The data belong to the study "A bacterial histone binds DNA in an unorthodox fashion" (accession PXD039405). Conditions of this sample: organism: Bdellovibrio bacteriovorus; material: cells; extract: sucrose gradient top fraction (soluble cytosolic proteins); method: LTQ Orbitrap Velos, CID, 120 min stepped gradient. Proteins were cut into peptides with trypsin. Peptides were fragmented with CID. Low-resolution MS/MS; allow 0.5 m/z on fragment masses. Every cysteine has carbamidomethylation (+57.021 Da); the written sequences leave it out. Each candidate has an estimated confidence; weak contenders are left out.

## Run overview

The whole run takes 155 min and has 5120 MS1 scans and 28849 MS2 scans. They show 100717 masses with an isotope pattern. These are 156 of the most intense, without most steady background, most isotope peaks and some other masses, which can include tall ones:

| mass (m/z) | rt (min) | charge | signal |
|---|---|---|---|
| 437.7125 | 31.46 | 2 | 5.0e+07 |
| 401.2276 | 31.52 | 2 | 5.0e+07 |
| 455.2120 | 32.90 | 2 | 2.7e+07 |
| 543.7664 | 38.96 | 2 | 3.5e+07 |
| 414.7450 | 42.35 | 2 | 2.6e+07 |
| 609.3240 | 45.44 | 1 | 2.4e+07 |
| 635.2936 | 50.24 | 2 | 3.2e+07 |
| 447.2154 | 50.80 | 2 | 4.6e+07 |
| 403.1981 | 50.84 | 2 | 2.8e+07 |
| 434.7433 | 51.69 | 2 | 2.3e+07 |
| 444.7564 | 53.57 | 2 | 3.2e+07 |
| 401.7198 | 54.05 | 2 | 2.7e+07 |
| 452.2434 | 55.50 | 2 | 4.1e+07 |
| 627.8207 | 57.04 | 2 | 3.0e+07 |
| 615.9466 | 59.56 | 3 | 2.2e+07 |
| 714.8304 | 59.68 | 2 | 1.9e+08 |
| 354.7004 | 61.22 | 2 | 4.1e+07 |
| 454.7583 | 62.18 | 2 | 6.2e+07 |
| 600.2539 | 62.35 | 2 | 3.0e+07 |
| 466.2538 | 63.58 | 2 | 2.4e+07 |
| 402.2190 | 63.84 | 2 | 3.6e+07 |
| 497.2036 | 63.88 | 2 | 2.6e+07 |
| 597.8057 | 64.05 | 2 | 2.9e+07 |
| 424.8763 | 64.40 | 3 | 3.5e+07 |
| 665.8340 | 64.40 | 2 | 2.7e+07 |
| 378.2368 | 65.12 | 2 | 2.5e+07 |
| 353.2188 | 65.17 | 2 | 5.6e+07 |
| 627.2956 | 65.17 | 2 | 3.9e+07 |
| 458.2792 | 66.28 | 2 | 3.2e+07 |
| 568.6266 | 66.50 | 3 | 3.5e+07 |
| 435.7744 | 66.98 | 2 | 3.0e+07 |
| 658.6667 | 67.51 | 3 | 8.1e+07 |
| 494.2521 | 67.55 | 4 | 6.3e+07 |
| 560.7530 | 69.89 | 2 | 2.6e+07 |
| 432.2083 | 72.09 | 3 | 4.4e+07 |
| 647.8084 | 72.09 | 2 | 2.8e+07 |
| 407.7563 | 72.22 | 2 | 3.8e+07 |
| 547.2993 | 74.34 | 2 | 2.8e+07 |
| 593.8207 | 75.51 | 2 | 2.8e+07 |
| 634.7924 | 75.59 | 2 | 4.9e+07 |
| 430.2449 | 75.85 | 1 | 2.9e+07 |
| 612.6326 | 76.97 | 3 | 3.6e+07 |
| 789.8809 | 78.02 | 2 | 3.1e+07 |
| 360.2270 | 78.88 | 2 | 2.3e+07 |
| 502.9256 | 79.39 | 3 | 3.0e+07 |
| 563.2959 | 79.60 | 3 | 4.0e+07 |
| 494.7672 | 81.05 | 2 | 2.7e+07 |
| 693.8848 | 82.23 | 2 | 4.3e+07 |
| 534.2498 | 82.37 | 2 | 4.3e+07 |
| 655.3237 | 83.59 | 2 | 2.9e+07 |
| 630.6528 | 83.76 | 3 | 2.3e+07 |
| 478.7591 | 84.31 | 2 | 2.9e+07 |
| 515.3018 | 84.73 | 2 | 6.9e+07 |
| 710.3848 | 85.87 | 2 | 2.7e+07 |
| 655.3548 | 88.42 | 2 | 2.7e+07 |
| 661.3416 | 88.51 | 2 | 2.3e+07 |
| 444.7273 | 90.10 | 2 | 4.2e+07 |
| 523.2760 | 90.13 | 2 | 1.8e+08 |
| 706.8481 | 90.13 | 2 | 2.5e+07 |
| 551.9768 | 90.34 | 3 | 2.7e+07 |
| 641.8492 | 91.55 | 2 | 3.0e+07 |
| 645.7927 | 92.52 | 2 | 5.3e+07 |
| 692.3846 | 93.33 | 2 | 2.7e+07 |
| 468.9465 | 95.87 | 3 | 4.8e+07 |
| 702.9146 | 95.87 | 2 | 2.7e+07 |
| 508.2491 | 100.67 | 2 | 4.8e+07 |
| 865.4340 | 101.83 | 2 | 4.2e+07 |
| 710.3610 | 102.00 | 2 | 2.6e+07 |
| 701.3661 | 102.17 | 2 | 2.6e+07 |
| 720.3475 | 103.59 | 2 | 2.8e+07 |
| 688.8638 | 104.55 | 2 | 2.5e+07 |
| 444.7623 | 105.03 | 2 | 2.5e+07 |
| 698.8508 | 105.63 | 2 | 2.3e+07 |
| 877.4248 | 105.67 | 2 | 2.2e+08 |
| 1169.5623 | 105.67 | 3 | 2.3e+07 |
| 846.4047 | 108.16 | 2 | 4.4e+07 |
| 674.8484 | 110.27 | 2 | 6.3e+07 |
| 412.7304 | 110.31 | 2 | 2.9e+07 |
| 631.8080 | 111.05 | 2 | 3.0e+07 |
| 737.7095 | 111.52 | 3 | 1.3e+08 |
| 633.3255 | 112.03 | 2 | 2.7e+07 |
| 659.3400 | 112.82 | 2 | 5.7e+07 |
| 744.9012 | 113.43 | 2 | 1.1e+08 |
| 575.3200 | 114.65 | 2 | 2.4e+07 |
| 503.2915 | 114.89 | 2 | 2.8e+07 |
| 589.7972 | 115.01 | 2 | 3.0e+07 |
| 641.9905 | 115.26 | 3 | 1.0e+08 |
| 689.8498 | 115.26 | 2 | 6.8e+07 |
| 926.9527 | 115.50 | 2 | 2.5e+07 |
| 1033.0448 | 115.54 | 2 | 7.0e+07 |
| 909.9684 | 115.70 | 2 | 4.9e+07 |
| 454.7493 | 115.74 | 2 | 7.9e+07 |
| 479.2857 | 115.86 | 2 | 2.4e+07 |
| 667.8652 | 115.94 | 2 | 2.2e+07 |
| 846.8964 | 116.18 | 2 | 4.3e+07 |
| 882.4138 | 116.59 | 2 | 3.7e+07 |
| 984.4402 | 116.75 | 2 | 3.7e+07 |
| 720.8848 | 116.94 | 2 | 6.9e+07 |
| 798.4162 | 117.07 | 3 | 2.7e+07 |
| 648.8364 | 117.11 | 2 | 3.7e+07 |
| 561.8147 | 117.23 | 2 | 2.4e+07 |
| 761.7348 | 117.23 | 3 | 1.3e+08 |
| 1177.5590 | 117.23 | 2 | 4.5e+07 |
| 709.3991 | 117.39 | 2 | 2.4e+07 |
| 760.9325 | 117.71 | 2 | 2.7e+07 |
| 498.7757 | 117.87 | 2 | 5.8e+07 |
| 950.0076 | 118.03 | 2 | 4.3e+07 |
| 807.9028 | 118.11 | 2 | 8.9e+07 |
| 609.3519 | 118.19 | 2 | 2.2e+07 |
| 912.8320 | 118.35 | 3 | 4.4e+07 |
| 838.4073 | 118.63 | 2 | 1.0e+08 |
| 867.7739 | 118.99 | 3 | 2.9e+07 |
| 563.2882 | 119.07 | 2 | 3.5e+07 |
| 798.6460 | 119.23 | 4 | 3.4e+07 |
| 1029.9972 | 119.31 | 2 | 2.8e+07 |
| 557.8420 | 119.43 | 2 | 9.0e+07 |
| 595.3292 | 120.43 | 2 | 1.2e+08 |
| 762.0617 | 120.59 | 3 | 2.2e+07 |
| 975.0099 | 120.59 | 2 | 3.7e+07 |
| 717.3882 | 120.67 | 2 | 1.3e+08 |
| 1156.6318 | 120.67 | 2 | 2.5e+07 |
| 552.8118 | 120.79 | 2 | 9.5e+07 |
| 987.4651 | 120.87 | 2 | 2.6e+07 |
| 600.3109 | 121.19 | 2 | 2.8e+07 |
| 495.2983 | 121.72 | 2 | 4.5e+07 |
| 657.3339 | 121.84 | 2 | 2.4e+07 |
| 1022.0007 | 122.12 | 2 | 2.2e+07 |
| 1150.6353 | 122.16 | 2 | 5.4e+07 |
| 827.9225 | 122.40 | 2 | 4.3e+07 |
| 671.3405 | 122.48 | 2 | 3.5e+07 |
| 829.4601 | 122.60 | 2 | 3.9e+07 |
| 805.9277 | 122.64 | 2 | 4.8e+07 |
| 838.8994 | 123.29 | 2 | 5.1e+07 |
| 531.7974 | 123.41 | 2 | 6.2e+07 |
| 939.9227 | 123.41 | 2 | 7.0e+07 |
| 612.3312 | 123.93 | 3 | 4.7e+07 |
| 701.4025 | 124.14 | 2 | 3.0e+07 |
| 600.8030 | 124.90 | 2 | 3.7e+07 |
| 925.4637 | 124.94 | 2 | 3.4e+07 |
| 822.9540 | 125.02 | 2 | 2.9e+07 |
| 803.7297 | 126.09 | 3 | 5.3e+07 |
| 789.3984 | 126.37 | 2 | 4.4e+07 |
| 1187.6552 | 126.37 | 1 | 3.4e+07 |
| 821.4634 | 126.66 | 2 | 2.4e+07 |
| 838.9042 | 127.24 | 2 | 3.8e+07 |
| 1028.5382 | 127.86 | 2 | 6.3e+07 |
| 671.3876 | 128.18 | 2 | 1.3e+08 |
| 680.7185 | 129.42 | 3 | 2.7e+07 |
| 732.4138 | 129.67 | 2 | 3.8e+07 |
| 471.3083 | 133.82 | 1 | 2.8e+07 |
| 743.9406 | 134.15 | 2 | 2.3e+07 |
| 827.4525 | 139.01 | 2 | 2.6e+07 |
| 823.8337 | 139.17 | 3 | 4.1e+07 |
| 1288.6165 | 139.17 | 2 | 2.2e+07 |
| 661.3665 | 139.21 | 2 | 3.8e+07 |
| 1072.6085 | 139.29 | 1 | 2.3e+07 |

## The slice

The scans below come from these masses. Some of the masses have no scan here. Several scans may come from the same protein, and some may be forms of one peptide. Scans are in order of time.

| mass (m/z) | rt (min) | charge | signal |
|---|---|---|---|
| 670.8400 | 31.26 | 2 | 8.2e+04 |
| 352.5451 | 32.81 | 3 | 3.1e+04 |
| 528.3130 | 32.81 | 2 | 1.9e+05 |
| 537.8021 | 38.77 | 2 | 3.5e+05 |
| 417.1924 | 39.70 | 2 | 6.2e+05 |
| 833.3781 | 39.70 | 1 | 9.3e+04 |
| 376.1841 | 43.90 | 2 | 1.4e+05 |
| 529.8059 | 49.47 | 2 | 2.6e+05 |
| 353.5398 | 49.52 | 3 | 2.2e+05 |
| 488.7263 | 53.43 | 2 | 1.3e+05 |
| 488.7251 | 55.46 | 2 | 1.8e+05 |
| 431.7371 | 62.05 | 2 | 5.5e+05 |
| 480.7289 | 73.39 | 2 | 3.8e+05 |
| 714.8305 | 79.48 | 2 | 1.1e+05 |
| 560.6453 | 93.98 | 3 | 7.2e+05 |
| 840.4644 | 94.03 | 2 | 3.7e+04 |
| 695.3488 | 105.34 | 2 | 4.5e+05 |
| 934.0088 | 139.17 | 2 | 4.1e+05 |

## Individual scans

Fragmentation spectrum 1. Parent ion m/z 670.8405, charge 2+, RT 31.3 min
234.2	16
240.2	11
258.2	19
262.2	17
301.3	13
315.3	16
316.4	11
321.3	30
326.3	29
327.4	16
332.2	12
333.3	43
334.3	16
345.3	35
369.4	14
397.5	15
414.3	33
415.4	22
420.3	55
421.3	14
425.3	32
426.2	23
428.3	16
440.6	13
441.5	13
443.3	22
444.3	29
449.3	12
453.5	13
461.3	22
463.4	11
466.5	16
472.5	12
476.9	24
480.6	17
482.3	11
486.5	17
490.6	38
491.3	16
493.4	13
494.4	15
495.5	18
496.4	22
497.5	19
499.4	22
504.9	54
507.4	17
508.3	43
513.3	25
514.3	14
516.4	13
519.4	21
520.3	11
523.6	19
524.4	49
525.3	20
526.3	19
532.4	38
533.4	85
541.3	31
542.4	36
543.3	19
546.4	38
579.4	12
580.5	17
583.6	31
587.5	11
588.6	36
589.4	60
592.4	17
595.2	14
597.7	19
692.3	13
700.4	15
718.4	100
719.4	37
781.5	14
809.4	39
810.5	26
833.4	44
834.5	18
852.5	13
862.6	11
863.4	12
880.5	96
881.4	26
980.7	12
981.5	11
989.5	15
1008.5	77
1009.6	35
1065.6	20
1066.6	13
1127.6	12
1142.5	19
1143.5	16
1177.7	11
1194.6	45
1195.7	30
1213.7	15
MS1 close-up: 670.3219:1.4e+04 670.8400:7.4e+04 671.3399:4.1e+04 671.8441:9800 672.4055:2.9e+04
Sequences that fit:
#1 LTHRDWAQGEK 0.99
Source protein: Prepilin-type N-terminal cleavage/methylation domain-containing protein (Bd2725, Q6MJP5)
Annotation:
333.3 y_3
443.3 y_4-H2O
444.3 y_4-NH3
461.3 y_4
491.3 b_4-NH3
495.5 y_8++
504.9 b_8++
508.3 b_4
532.4 y_5
533.4 b_9++
718.4 y_6
719.4 y_6 13C
809.4 b_6
810.5 b_6 13C
833.4 y_7
834.5 y_7 13C
862.6 b_7-H2O
863.4 b_7-NH3
880.5 b_7
881.4 b_7 13C
989.5 y_8
1008.5 b_8
1009.6 b_8 13C
1065.6 b_9
1066.6 b_9 13C
1194.6 b_10
1195.7 b_10 13C

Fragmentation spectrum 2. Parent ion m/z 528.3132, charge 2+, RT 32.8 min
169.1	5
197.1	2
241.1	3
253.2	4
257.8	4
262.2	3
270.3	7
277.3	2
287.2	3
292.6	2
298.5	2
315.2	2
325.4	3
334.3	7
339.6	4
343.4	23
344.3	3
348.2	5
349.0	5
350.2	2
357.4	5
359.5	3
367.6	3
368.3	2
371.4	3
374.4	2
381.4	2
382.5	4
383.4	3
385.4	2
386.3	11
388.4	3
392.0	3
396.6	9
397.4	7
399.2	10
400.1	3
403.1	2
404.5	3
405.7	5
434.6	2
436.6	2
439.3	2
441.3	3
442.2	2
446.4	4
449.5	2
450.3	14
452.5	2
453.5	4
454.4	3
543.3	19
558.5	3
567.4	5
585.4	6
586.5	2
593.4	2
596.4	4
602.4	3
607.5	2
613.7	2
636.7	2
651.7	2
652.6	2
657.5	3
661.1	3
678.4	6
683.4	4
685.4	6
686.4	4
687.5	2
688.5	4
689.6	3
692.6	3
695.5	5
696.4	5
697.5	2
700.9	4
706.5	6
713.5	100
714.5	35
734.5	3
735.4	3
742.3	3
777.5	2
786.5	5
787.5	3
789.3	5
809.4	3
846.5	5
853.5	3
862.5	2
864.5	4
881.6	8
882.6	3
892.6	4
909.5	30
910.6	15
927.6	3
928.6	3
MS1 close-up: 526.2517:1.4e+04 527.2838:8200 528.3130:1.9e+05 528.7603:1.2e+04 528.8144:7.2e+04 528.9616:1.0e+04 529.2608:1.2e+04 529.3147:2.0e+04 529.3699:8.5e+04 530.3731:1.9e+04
Sequences that fit:
#1 LREVSQPVK 0.99
Source protein: Peptide deformylase (def, Q6MJL6)
Annotation:
253.2 b_2-NH3
270.3 b_2
343.4 y_3
399.2 b_3
400.1 b_3 13C
567.4 b_5-H2O
585.4 b_5
586.5 b_5 13C
657.5 y_6
695.5 b_6-H2O
696.4 b_6-NH3
697.5 b_6-NH3 13C
713.5 b_6
714.5 b_6 13C
786.5 y_7
787.5 y_7 13C
881.6 a_8
892.6 b_8-NH3
909.5 b_8
910.6 b_8 13C

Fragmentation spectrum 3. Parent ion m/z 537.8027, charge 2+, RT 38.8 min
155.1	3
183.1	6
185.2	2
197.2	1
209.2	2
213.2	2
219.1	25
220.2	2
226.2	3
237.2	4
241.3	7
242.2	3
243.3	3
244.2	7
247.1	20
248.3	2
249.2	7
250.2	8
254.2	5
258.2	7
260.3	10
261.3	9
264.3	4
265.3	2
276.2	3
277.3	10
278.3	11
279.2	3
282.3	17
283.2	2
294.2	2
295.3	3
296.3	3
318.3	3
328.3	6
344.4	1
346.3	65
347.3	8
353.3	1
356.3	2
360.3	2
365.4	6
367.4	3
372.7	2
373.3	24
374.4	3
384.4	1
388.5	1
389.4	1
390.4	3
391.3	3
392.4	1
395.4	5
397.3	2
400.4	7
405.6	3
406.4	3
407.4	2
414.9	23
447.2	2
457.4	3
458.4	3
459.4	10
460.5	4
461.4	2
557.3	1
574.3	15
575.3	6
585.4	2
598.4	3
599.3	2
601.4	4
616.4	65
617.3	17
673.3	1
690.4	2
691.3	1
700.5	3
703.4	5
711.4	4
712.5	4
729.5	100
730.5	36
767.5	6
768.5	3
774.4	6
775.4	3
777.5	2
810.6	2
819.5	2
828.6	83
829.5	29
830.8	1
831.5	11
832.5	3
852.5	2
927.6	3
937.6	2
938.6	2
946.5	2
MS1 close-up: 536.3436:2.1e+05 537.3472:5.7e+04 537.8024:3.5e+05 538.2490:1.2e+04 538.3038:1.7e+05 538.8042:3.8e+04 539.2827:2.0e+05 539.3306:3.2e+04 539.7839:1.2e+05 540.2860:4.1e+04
Sequences that fit:
#1 M[Oxidation]VVIDTRPK 0.99
Source protein: Peptide deformylase (def, Q6MJL6)
Annotation:
219.1 a_2
226.2 y_2-H2O
244.2 y_2
247.1 b_2
318.3 a_3
328.3 b_3-H2O
346.3 b_3
400.4 y_3
414.9 y_7++
459.4 b_4
460.5 b_4 13C
574.3 b_5
575.3 b_5 13C
598.4 y_5-H2O
616.4 y_5
617.3 y_5 13C
711.4 y_6-H2O
729.5 y_6
730.5 y_6 13C
810.6 y_7-H2O
828.6 y_7
829.5 y_7 13C
831.5 b_7
832.5 b_7 13C
927.6 y_8

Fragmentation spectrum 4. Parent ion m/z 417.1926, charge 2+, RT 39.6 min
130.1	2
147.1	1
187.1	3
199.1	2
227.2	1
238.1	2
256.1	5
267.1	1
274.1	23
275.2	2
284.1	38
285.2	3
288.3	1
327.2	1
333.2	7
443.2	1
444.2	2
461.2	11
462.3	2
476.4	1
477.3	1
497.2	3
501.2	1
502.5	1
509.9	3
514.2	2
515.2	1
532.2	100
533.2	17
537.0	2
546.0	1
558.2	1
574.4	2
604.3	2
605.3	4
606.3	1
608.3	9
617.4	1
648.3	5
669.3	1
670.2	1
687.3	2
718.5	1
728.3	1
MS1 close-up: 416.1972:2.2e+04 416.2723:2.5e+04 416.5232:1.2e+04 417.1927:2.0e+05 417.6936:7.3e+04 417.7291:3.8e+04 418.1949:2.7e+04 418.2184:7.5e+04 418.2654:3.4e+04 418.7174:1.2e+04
Relative to scan 1, the neutral mass is about 507.30 Da lighter. The peaks in common include that scan's y_3, y_4 and y_5. Moved by the same mass: that scan's b_10 to 687.3 (b_6 here).
Sequences that fit:
#1 DWAQGEK 0.95
Source protein: Prepilin-type N-terminal cleavage/methylation domain-containing protein (Bd2725, Q6MJP5)
Annotation:
274.1 a_2
284.1 b_2-H2O
333.2 y_3
461.2 y_4
462.3 y_4 13C
532.2 y_5
533.2 y_5 13C
687.3 b_6

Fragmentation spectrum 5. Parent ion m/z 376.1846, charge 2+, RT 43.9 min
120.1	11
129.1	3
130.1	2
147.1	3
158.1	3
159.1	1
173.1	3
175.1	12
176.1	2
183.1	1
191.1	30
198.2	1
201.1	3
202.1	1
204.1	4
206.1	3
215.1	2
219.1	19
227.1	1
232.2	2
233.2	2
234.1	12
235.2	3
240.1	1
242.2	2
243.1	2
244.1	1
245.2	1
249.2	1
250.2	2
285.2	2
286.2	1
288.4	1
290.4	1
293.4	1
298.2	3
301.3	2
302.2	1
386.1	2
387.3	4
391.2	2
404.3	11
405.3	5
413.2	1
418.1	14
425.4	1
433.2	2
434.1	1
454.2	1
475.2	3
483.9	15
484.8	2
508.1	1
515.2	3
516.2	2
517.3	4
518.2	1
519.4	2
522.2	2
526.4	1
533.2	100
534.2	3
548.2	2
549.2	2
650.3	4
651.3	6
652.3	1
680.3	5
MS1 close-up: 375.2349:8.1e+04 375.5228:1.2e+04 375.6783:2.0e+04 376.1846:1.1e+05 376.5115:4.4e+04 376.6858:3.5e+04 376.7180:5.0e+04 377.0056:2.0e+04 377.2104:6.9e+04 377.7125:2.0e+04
Sequences that fit:
#1 AFDVN[Deamidated]GK 0.98
Source protein: Peptide deformylase (def, Q6MJL6)
Annotation:
120.1 Imm-F
129.1 y_1-H2O
147.1 y_1
191.1 a_2
201.1 b_2-H2O
204.1 y_2
219.1 b_2
418.1 y_4
433.2 b_4
515.2 y_5-H2O
533.2 y_5
534.2 y_5 13C
680.3 y_6

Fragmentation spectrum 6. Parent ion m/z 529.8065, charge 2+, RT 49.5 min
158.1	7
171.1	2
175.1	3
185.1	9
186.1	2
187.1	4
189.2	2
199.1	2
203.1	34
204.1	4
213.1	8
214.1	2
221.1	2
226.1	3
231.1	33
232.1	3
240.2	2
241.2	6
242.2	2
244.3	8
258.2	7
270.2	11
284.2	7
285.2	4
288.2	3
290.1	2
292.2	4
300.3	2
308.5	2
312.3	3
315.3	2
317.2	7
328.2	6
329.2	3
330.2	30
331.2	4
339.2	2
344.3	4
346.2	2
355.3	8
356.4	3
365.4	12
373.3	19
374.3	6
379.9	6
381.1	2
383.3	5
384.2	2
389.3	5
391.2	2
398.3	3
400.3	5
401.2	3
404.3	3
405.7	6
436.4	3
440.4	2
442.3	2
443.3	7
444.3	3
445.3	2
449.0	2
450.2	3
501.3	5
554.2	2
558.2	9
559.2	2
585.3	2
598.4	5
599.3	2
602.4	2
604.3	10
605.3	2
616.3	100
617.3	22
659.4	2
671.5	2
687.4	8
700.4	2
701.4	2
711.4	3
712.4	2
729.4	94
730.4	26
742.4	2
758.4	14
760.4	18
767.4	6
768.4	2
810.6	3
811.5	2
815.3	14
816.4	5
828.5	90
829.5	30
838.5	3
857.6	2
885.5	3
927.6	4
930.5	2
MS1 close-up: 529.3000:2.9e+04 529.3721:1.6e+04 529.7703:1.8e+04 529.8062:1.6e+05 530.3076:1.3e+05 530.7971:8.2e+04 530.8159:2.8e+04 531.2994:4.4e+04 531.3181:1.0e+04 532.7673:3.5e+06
Against scan 3, the neutral mass is about 15.99 Da lighter. Shared peaks include that scan's y_2, y_3, y_5, y_6, y_7 and y_8. Shifted by that mass: that scan's b_2 to 231.1, b_3 to 330.2, b_4 to 443.3, b_5 to 558.2, b_7 to 815.3.
Sequences that fit:
#1 MVVIDTRPK 0.99
Source protein: Peptide deformylase (def, Q6MJL6)
Annotation:
203.1 a_2
213.1 b_2-H2O
226.1 y_2-H2O
231.1 b_2
244.3 y_2
330.2 b_3
365.4 y_6++
400.3 y_3
443.3 b_4
501.3 y_4
558.2 b_5
559.2 b_5 13C
598.4 y_5-H2O
616.3 y_5
617.3 y_5 13C
711.4 y_6-H2O
729.4 y_6
730.4 y_6 13C
810.6 y_7-H2O
815.3 b_7
816.4 b_7 13C
828.5 y_7
829.5 y_7 13C
927.6 y_8

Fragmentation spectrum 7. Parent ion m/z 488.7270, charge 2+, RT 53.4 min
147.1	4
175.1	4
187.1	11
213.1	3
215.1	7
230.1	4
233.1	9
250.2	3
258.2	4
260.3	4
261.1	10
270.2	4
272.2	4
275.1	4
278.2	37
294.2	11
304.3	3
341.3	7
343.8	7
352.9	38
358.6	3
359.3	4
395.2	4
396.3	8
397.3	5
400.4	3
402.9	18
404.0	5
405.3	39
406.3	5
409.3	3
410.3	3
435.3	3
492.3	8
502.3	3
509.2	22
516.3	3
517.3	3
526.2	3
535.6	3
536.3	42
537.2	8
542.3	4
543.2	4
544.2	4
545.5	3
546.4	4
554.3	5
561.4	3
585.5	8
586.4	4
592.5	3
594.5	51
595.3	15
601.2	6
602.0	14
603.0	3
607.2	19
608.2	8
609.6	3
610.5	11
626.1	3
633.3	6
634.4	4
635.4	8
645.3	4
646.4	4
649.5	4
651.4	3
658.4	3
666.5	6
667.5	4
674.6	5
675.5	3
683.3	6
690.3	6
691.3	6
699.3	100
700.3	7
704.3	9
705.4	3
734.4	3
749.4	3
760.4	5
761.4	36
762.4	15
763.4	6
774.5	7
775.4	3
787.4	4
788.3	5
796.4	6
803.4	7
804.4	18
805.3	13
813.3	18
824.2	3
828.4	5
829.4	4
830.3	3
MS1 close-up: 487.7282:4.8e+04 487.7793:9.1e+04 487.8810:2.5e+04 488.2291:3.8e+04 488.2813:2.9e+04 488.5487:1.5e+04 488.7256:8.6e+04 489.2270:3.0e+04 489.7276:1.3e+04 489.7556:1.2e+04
Sequences that fit:
#1 YNYIEM[Oxidation]K 0.99
Source protein: Peptide deformylase (def, Q6MJL6)
Annotation:
147.1 y_1
250.2 a_2
261.1 b_2-NH3
278.2 b_2
294.2 y_2
536.3 y_4
554.3 b_4
683.3 b_5
699.3 y_5
700.3 y_5 13C
796.4 y_6-NH3
813.3 y_6

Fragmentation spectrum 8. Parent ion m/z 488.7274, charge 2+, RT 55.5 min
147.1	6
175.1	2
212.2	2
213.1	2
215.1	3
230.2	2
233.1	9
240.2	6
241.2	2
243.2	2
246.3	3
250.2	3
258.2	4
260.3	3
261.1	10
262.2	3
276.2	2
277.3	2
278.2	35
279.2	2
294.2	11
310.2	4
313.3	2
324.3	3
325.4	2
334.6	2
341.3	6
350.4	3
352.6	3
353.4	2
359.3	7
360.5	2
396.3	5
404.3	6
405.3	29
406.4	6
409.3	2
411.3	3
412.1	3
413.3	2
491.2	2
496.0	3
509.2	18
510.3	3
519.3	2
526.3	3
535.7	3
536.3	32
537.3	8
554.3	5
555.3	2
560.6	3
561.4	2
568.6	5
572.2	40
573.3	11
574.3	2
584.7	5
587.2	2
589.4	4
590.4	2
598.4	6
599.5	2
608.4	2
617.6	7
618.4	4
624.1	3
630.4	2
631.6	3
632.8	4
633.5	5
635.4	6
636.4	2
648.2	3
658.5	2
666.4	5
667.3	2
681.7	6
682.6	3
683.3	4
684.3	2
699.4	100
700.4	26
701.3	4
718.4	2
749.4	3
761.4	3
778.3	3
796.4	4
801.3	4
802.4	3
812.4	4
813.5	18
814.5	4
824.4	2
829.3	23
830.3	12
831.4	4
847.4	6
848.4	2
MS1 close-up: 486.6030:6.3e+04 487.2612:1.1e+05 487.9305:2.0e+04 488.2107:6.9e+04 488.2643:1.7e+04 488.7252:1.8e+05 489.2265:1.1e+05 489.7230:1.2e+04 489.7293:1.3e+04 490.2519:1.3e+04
The same precursor as scan 7, but 2 min later. The peaks in common include scan 7's b_2, b_4, b_5, y_1, y_2, y_4, y_5 and y_6.
Sequences that fit:
#1 YNYIEM[Oxidation]K 0.99
Source protein: Peptide deformylase (def, Q6MJL6)
Annotation:
147.1 y_1
250.2 a_2
261.1 b_2-NH3
276.2 y_2-H2O
278.2 b_2
294.2 y_2
405.3 y_3-H2O
406.4 y_3-H2O 13C
413.3 a_3
536.3 y_4
554.3 b_4
666.4 b_5-NH3
667.3 b_5-NH3 13C
683.3 b_5
684.3 b_5 13C
699.4 y_5
700.4 y_5 13C
796.4 y_6-NH3
812.4 b_6-H2O
813.5 y_6
814.5 y_6 13C

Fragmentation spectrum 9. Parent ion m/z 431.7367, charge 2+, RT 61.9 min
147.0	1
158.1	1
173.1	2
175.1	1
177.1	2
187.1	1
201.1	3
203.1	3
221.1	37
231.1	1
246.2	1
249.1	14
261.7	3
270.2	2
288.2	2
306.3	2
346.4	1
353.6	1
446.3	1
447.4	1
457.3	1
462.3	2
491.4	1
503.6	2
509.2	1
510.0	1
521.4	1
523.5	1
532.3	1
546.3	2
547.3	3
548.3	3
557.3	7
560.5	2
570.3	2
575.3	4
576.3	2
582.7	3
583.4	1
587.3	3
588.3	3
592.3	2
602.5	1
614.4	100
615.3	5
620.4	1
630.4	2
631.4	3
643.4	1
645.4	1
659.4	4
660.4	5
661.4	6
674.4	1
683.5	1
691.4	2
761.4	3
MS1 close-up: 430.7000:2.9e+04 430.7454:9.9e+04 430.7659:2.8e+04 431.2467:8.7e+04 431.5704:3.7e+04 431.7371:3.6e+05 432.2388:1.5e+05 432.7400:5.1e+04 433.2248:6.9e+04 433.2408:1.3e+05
Sequences that fit:
#1 TFGPEIAK 0.99
Source protein: Peptide deformylase (def, Q6MJL6)
Annotation:
201.1 y_2-NH3
221.1 a_2
249.1 b_2
306.3 b_3
557.3 y_5
614.4 y_6
615.3 y_6 13C
761.4 y_7

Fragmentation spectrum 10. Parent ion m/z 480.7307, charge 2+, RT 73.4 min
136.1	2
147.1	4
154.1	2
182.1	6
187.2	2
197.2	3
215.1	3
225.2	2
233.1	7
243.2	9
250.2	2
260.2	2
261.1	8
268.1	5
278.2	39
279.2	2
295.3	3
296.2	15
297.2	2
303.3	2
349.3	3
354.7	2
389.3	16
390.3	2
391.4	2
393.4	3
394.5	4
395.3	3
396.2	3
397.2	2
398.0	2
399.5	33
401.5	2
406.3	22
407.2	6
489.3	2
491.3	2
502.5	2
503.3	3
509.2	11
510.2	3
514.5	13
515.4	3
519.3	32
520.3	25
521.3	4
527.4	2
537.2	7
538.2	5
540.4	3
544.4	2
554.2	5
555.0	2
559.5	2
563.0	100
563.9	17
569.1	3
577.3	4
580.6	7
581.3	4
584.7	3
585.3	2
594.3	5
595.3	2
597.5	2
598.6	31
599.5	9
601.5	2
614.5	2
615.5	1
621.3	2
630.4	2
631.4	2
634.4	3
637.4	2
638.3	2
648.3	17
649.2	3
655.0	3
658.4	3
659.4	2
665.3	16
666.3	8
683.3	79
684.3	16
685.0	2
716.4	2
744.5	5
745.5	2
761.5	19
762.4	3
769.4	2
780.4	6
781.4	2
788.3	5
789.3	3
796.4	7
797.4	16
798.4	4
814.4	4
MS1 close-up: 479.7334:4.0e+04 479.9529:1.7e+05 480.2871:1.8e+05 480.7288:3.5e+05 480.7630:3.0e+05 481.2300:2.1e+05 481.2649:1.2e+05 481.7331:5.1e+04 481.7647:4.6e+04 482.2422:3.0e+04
Against scan 7, the neutral mass is about 15.99 Da lighter. The peaks in common include scan 7's b_4 and y_1. Moved by the same mass: that scan's y_4 to 520.3, y_5 to 683.3, y_6 to 797.4.
Sequences that fit:
#1 YNYIEMK 0.99
Source protein: Peptide deformylase (def, Q6MJL6)
Annotation:
147.1 y_1
250.2 a_2
278.2 y_2 or b_2
389.3 y_3-H2O
390.3 y_3-H2O 13C
399.5 y_6++
407.2 y_3
520.3 y_4
521.3 y_4 13C
554.2 b_4
665.3 b_5-H2O or y_5-H2O
683.3 y_5
684.3 y_5 13C
780.4 y_6-NH3
781.4 y_6-NH3 13C
796.4 b_6-H2O
797.4 y_6
798.4 y_6 13C
814.4 b_6

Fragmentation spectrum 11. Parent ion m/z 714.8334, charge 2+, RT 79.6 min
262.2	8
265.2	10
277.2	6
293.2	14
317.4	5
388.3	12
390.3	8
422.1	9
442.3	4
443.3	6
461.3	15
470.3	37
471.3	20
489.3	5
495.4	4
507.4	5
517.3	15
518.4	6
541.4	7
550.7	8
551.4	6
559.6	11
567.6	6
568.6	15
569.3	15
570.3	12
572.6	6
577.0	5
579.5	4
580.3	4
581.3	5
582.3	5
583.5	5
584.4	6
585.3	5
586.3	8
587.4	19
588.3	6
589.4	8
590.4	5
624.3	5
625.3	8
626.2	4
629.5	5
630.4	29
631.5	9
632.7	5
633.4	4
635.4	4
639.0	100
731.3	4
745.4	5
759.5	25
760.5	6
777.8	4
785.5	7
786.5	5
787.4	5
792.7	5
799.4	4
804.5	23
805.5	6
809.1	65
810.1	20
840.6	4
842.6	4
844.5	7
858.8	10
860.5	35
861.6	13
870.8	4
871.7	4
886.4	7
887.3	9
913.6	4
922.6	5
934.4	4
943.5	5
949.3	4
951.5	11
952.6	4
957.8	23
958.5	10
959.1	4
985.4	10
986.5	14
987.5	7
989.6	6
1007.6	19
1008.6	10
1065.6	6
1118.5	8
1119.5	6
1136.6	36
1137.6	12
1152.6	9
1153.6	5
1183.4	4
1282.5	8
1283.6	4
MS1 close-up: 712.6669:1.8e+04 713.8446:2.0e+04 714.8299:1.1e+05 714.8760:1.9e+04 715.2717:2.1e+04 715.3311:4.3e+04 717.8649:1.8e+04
Sequences that fit:
#1 YEEM[Oxidation]TELEAAVK 0.99
Source protein: Peptide deformylase (def, Q6MJL6)
Annotation:
265.2 a_2
293.2 b_2
317.4 y_3
388.3 y_4
422.1 b_3
517.3 y_5
518.4 y_5 13C
569.3 b_4
630.4 y_6
631.5 y_6 13C
759.5 y_7
760.5 y_7 13C
799.4 b_6
842.6 y_8-H2O
860.5 y_8
861.6 y_8 13C
989.6 y_9-H2O
1007.6 y_9
1008.6 y_9 13C
1136.6 y_10
1137.6 y_10 13C

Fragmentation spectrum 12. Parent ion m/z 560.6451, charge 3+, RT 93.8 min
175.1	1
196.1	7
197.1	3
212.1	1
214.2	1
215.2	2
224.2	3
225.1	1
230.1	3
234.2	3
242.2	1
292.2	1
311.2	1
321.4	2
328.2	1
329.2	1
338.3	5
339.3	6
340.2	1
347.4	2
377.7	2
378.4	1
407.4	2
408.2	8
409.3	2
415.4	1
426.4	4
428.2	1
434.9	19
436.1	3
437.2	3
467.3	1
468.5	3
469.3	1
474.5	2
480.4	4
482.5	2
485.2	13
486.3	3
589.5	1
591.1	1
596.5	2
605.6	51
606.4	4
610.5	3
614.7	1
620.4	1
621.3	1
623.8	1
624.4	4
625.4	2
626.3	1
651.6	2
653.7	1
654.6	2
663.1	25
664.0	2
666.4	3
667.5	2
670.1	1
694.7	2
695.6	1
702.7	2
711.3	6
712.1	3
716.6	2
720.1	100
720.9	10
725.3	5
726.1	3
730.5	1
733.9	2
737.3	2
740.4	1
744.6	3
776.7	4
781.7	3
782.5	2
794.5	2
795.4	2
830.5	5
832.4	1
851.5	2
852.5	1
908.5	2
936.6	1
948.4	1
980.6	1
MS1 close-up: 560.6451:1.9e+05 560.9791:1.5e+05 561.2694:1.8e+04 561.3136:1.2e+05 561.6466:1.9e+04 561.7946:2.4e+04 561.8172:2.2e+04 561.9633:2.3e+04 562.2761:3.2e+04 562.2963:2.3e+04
Sequences that fit:
#1 QINDVIENIRPNVR 0.99
Source protein: Prepilin-type N-terminal cleavage/methylation domain-containing protein (Bd2725, Q6MJP5)
Annotation:
224.2 b_2-H2O
338.3 b_3-H2O
339.3 b_3-NH3
434.9 y_7++
485.2 y_4
486.3 y_4 13C
605.6 y_10++
624.4 y_5-NH3
625.4 y_5-NH3 13C
663.1 y_11++
666.4 b_6-NH3
667.5 b_6-NH3 13C
720.1 y_12++
776.7 y_13++

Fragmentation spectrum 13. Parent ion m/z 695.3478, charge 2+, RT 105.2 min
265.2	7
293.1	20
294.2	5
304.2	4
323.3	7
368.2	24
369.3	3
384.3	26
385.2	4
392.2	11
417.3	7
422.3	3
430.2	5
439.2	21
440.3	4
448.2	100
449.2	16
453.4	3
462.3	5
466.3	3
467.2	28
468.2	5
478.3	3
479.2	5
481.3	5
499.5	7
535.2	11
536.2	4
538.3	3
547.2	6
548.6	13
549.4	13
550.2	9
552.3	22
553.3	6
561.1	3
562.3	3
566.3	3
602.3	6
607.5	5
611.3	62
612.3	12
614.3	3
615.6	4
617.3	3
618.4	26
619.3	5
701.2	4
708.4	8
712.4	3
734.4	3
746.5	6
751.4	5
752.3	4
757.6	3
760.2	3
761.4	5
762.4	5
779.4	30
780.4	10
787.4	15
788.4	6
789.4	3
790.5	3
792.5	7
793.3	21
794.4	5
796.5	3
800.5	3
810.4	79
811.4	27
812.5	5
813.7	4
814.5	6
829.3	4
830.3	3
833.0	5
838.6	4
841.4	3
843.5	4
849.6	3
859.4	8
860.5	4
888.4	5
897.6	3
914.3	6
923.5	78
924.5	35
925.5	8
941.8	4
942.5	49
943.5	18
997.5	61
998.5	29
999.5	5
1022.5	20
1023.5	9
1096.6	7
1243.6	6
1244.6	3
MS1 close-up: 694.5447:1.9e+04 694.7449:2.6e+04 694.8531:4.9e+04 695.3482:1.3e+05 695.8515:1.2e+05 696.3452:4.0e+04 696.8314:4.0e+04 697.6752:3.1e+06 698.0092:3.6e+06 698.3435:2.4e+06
Sequences that fit:
#1 YGFVIQAYPGM[Oxidation]K 0.99
Source protein: Prepilin-type N-terminal cleavage/methylation domain-containing protein (Bd2725, Q6MJP5)
Annotation:
294.2 y_2
368.2 b_3
369.3 b_3 13C
430.2 y_4-H2O
439.2 a_4
448.2 y_4
467.2 b_4
468.2 b_4 13C
552.3 a_5
562.3 b_5-H2O
611.3 y_5
612.3 y_5 13C
708.4 b_6
751.4 a_7
761.4 b_7-H2O
762.4 b_7-NH3
779.4 b_7
780.4 b_7 13C
793.3 y_7-NH3
794.4 y_7-NH3 13C
810.4 y_7
811.4 y_7 13C
923.5 y_8
924.5 y_8 13C
942.5 b_8
943.5 b_8 13C
1022.5 y_9
1023.5 y_9 13C
1096.6 b_10
1243.6 b_11
1244.6 b_11 13C

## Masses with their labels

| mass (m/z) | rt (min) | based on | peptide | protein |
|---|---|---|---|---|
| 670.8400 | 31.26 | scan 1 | LTHRDWAQGEK | Prepilin-type N-terminal cleavage/methylation domain-containing protein (Q6MJP5) |
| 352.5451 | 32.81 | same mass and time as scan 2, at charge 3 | LREVSQPVK | def |
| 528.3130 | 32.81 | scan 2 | LREVSQPVK | def |
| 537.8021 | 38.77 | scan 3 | M[Oxidation]VVIDTRPK | def |
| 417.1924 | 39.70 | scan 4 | DWAQGEK | Prepilin-type N-terminal cleavage/methylation domain-containing protein (Q6MJP5) |
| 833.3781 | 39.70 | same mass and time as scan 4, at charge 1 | DWAQGEK | Prepilin-type N-terminal cleavage/methylation domain-containing protein (Q6MJP5) |
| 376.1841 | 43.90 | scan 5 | AFDVN[Deamidated]GK | def |
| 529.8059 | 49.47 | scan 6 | MVVIDTRPK | def |
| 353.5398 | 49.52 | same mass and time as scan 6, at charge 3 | MVVIDTRPK | def |
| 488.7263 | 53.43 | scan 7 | YNYIEM[Oxidation]K | def |
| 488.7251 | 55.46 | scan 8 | YNYIEM[Oxidation]K | def |
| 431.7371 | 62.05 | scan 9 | TFGPEIAK | def |
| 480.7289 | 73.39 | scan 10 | YNYIEMK | def |
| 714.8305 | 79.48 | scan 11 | YEEM[Oxidation]TELEAAVK | def |
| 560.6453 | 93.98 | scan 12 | QINDVIENIRPNVR | Prepilin-type N-terminal cleavage/methylation domain-containing protein (Q6MJP5) |
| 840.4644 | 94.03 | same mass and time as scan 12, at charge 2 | QINDVIENIRPNVR | Prepilin-type N-terminal cleavage/methylation domain-containing protein (Q6MJP5) |
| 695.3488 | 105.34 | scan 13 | YGFVIQAYPGM[Oxidation]K | Prepilin-type N-terminal cleavage/methylation domain-containing protein (Q6MJP5) |
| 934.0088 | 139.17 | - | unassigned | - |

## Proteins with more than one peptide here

- Scans 1, 4, 12 and 13: 4 peptides of Prepilin-type N-terminal cleavage/methylation domain-containing protein (Bd2725, Q6MJP5). These scans cover residues 53-66, 110-121 and 130-140 of its 162 residues.
- Scans 2, 3, 5, 6, 7, 8, 9, 10 and 11: 6 peptides of Peptide deformylase (def, Q6MJL6). These scans cover residues 13-29, 57-65, 74-85 and 121-134 of its 201 residues.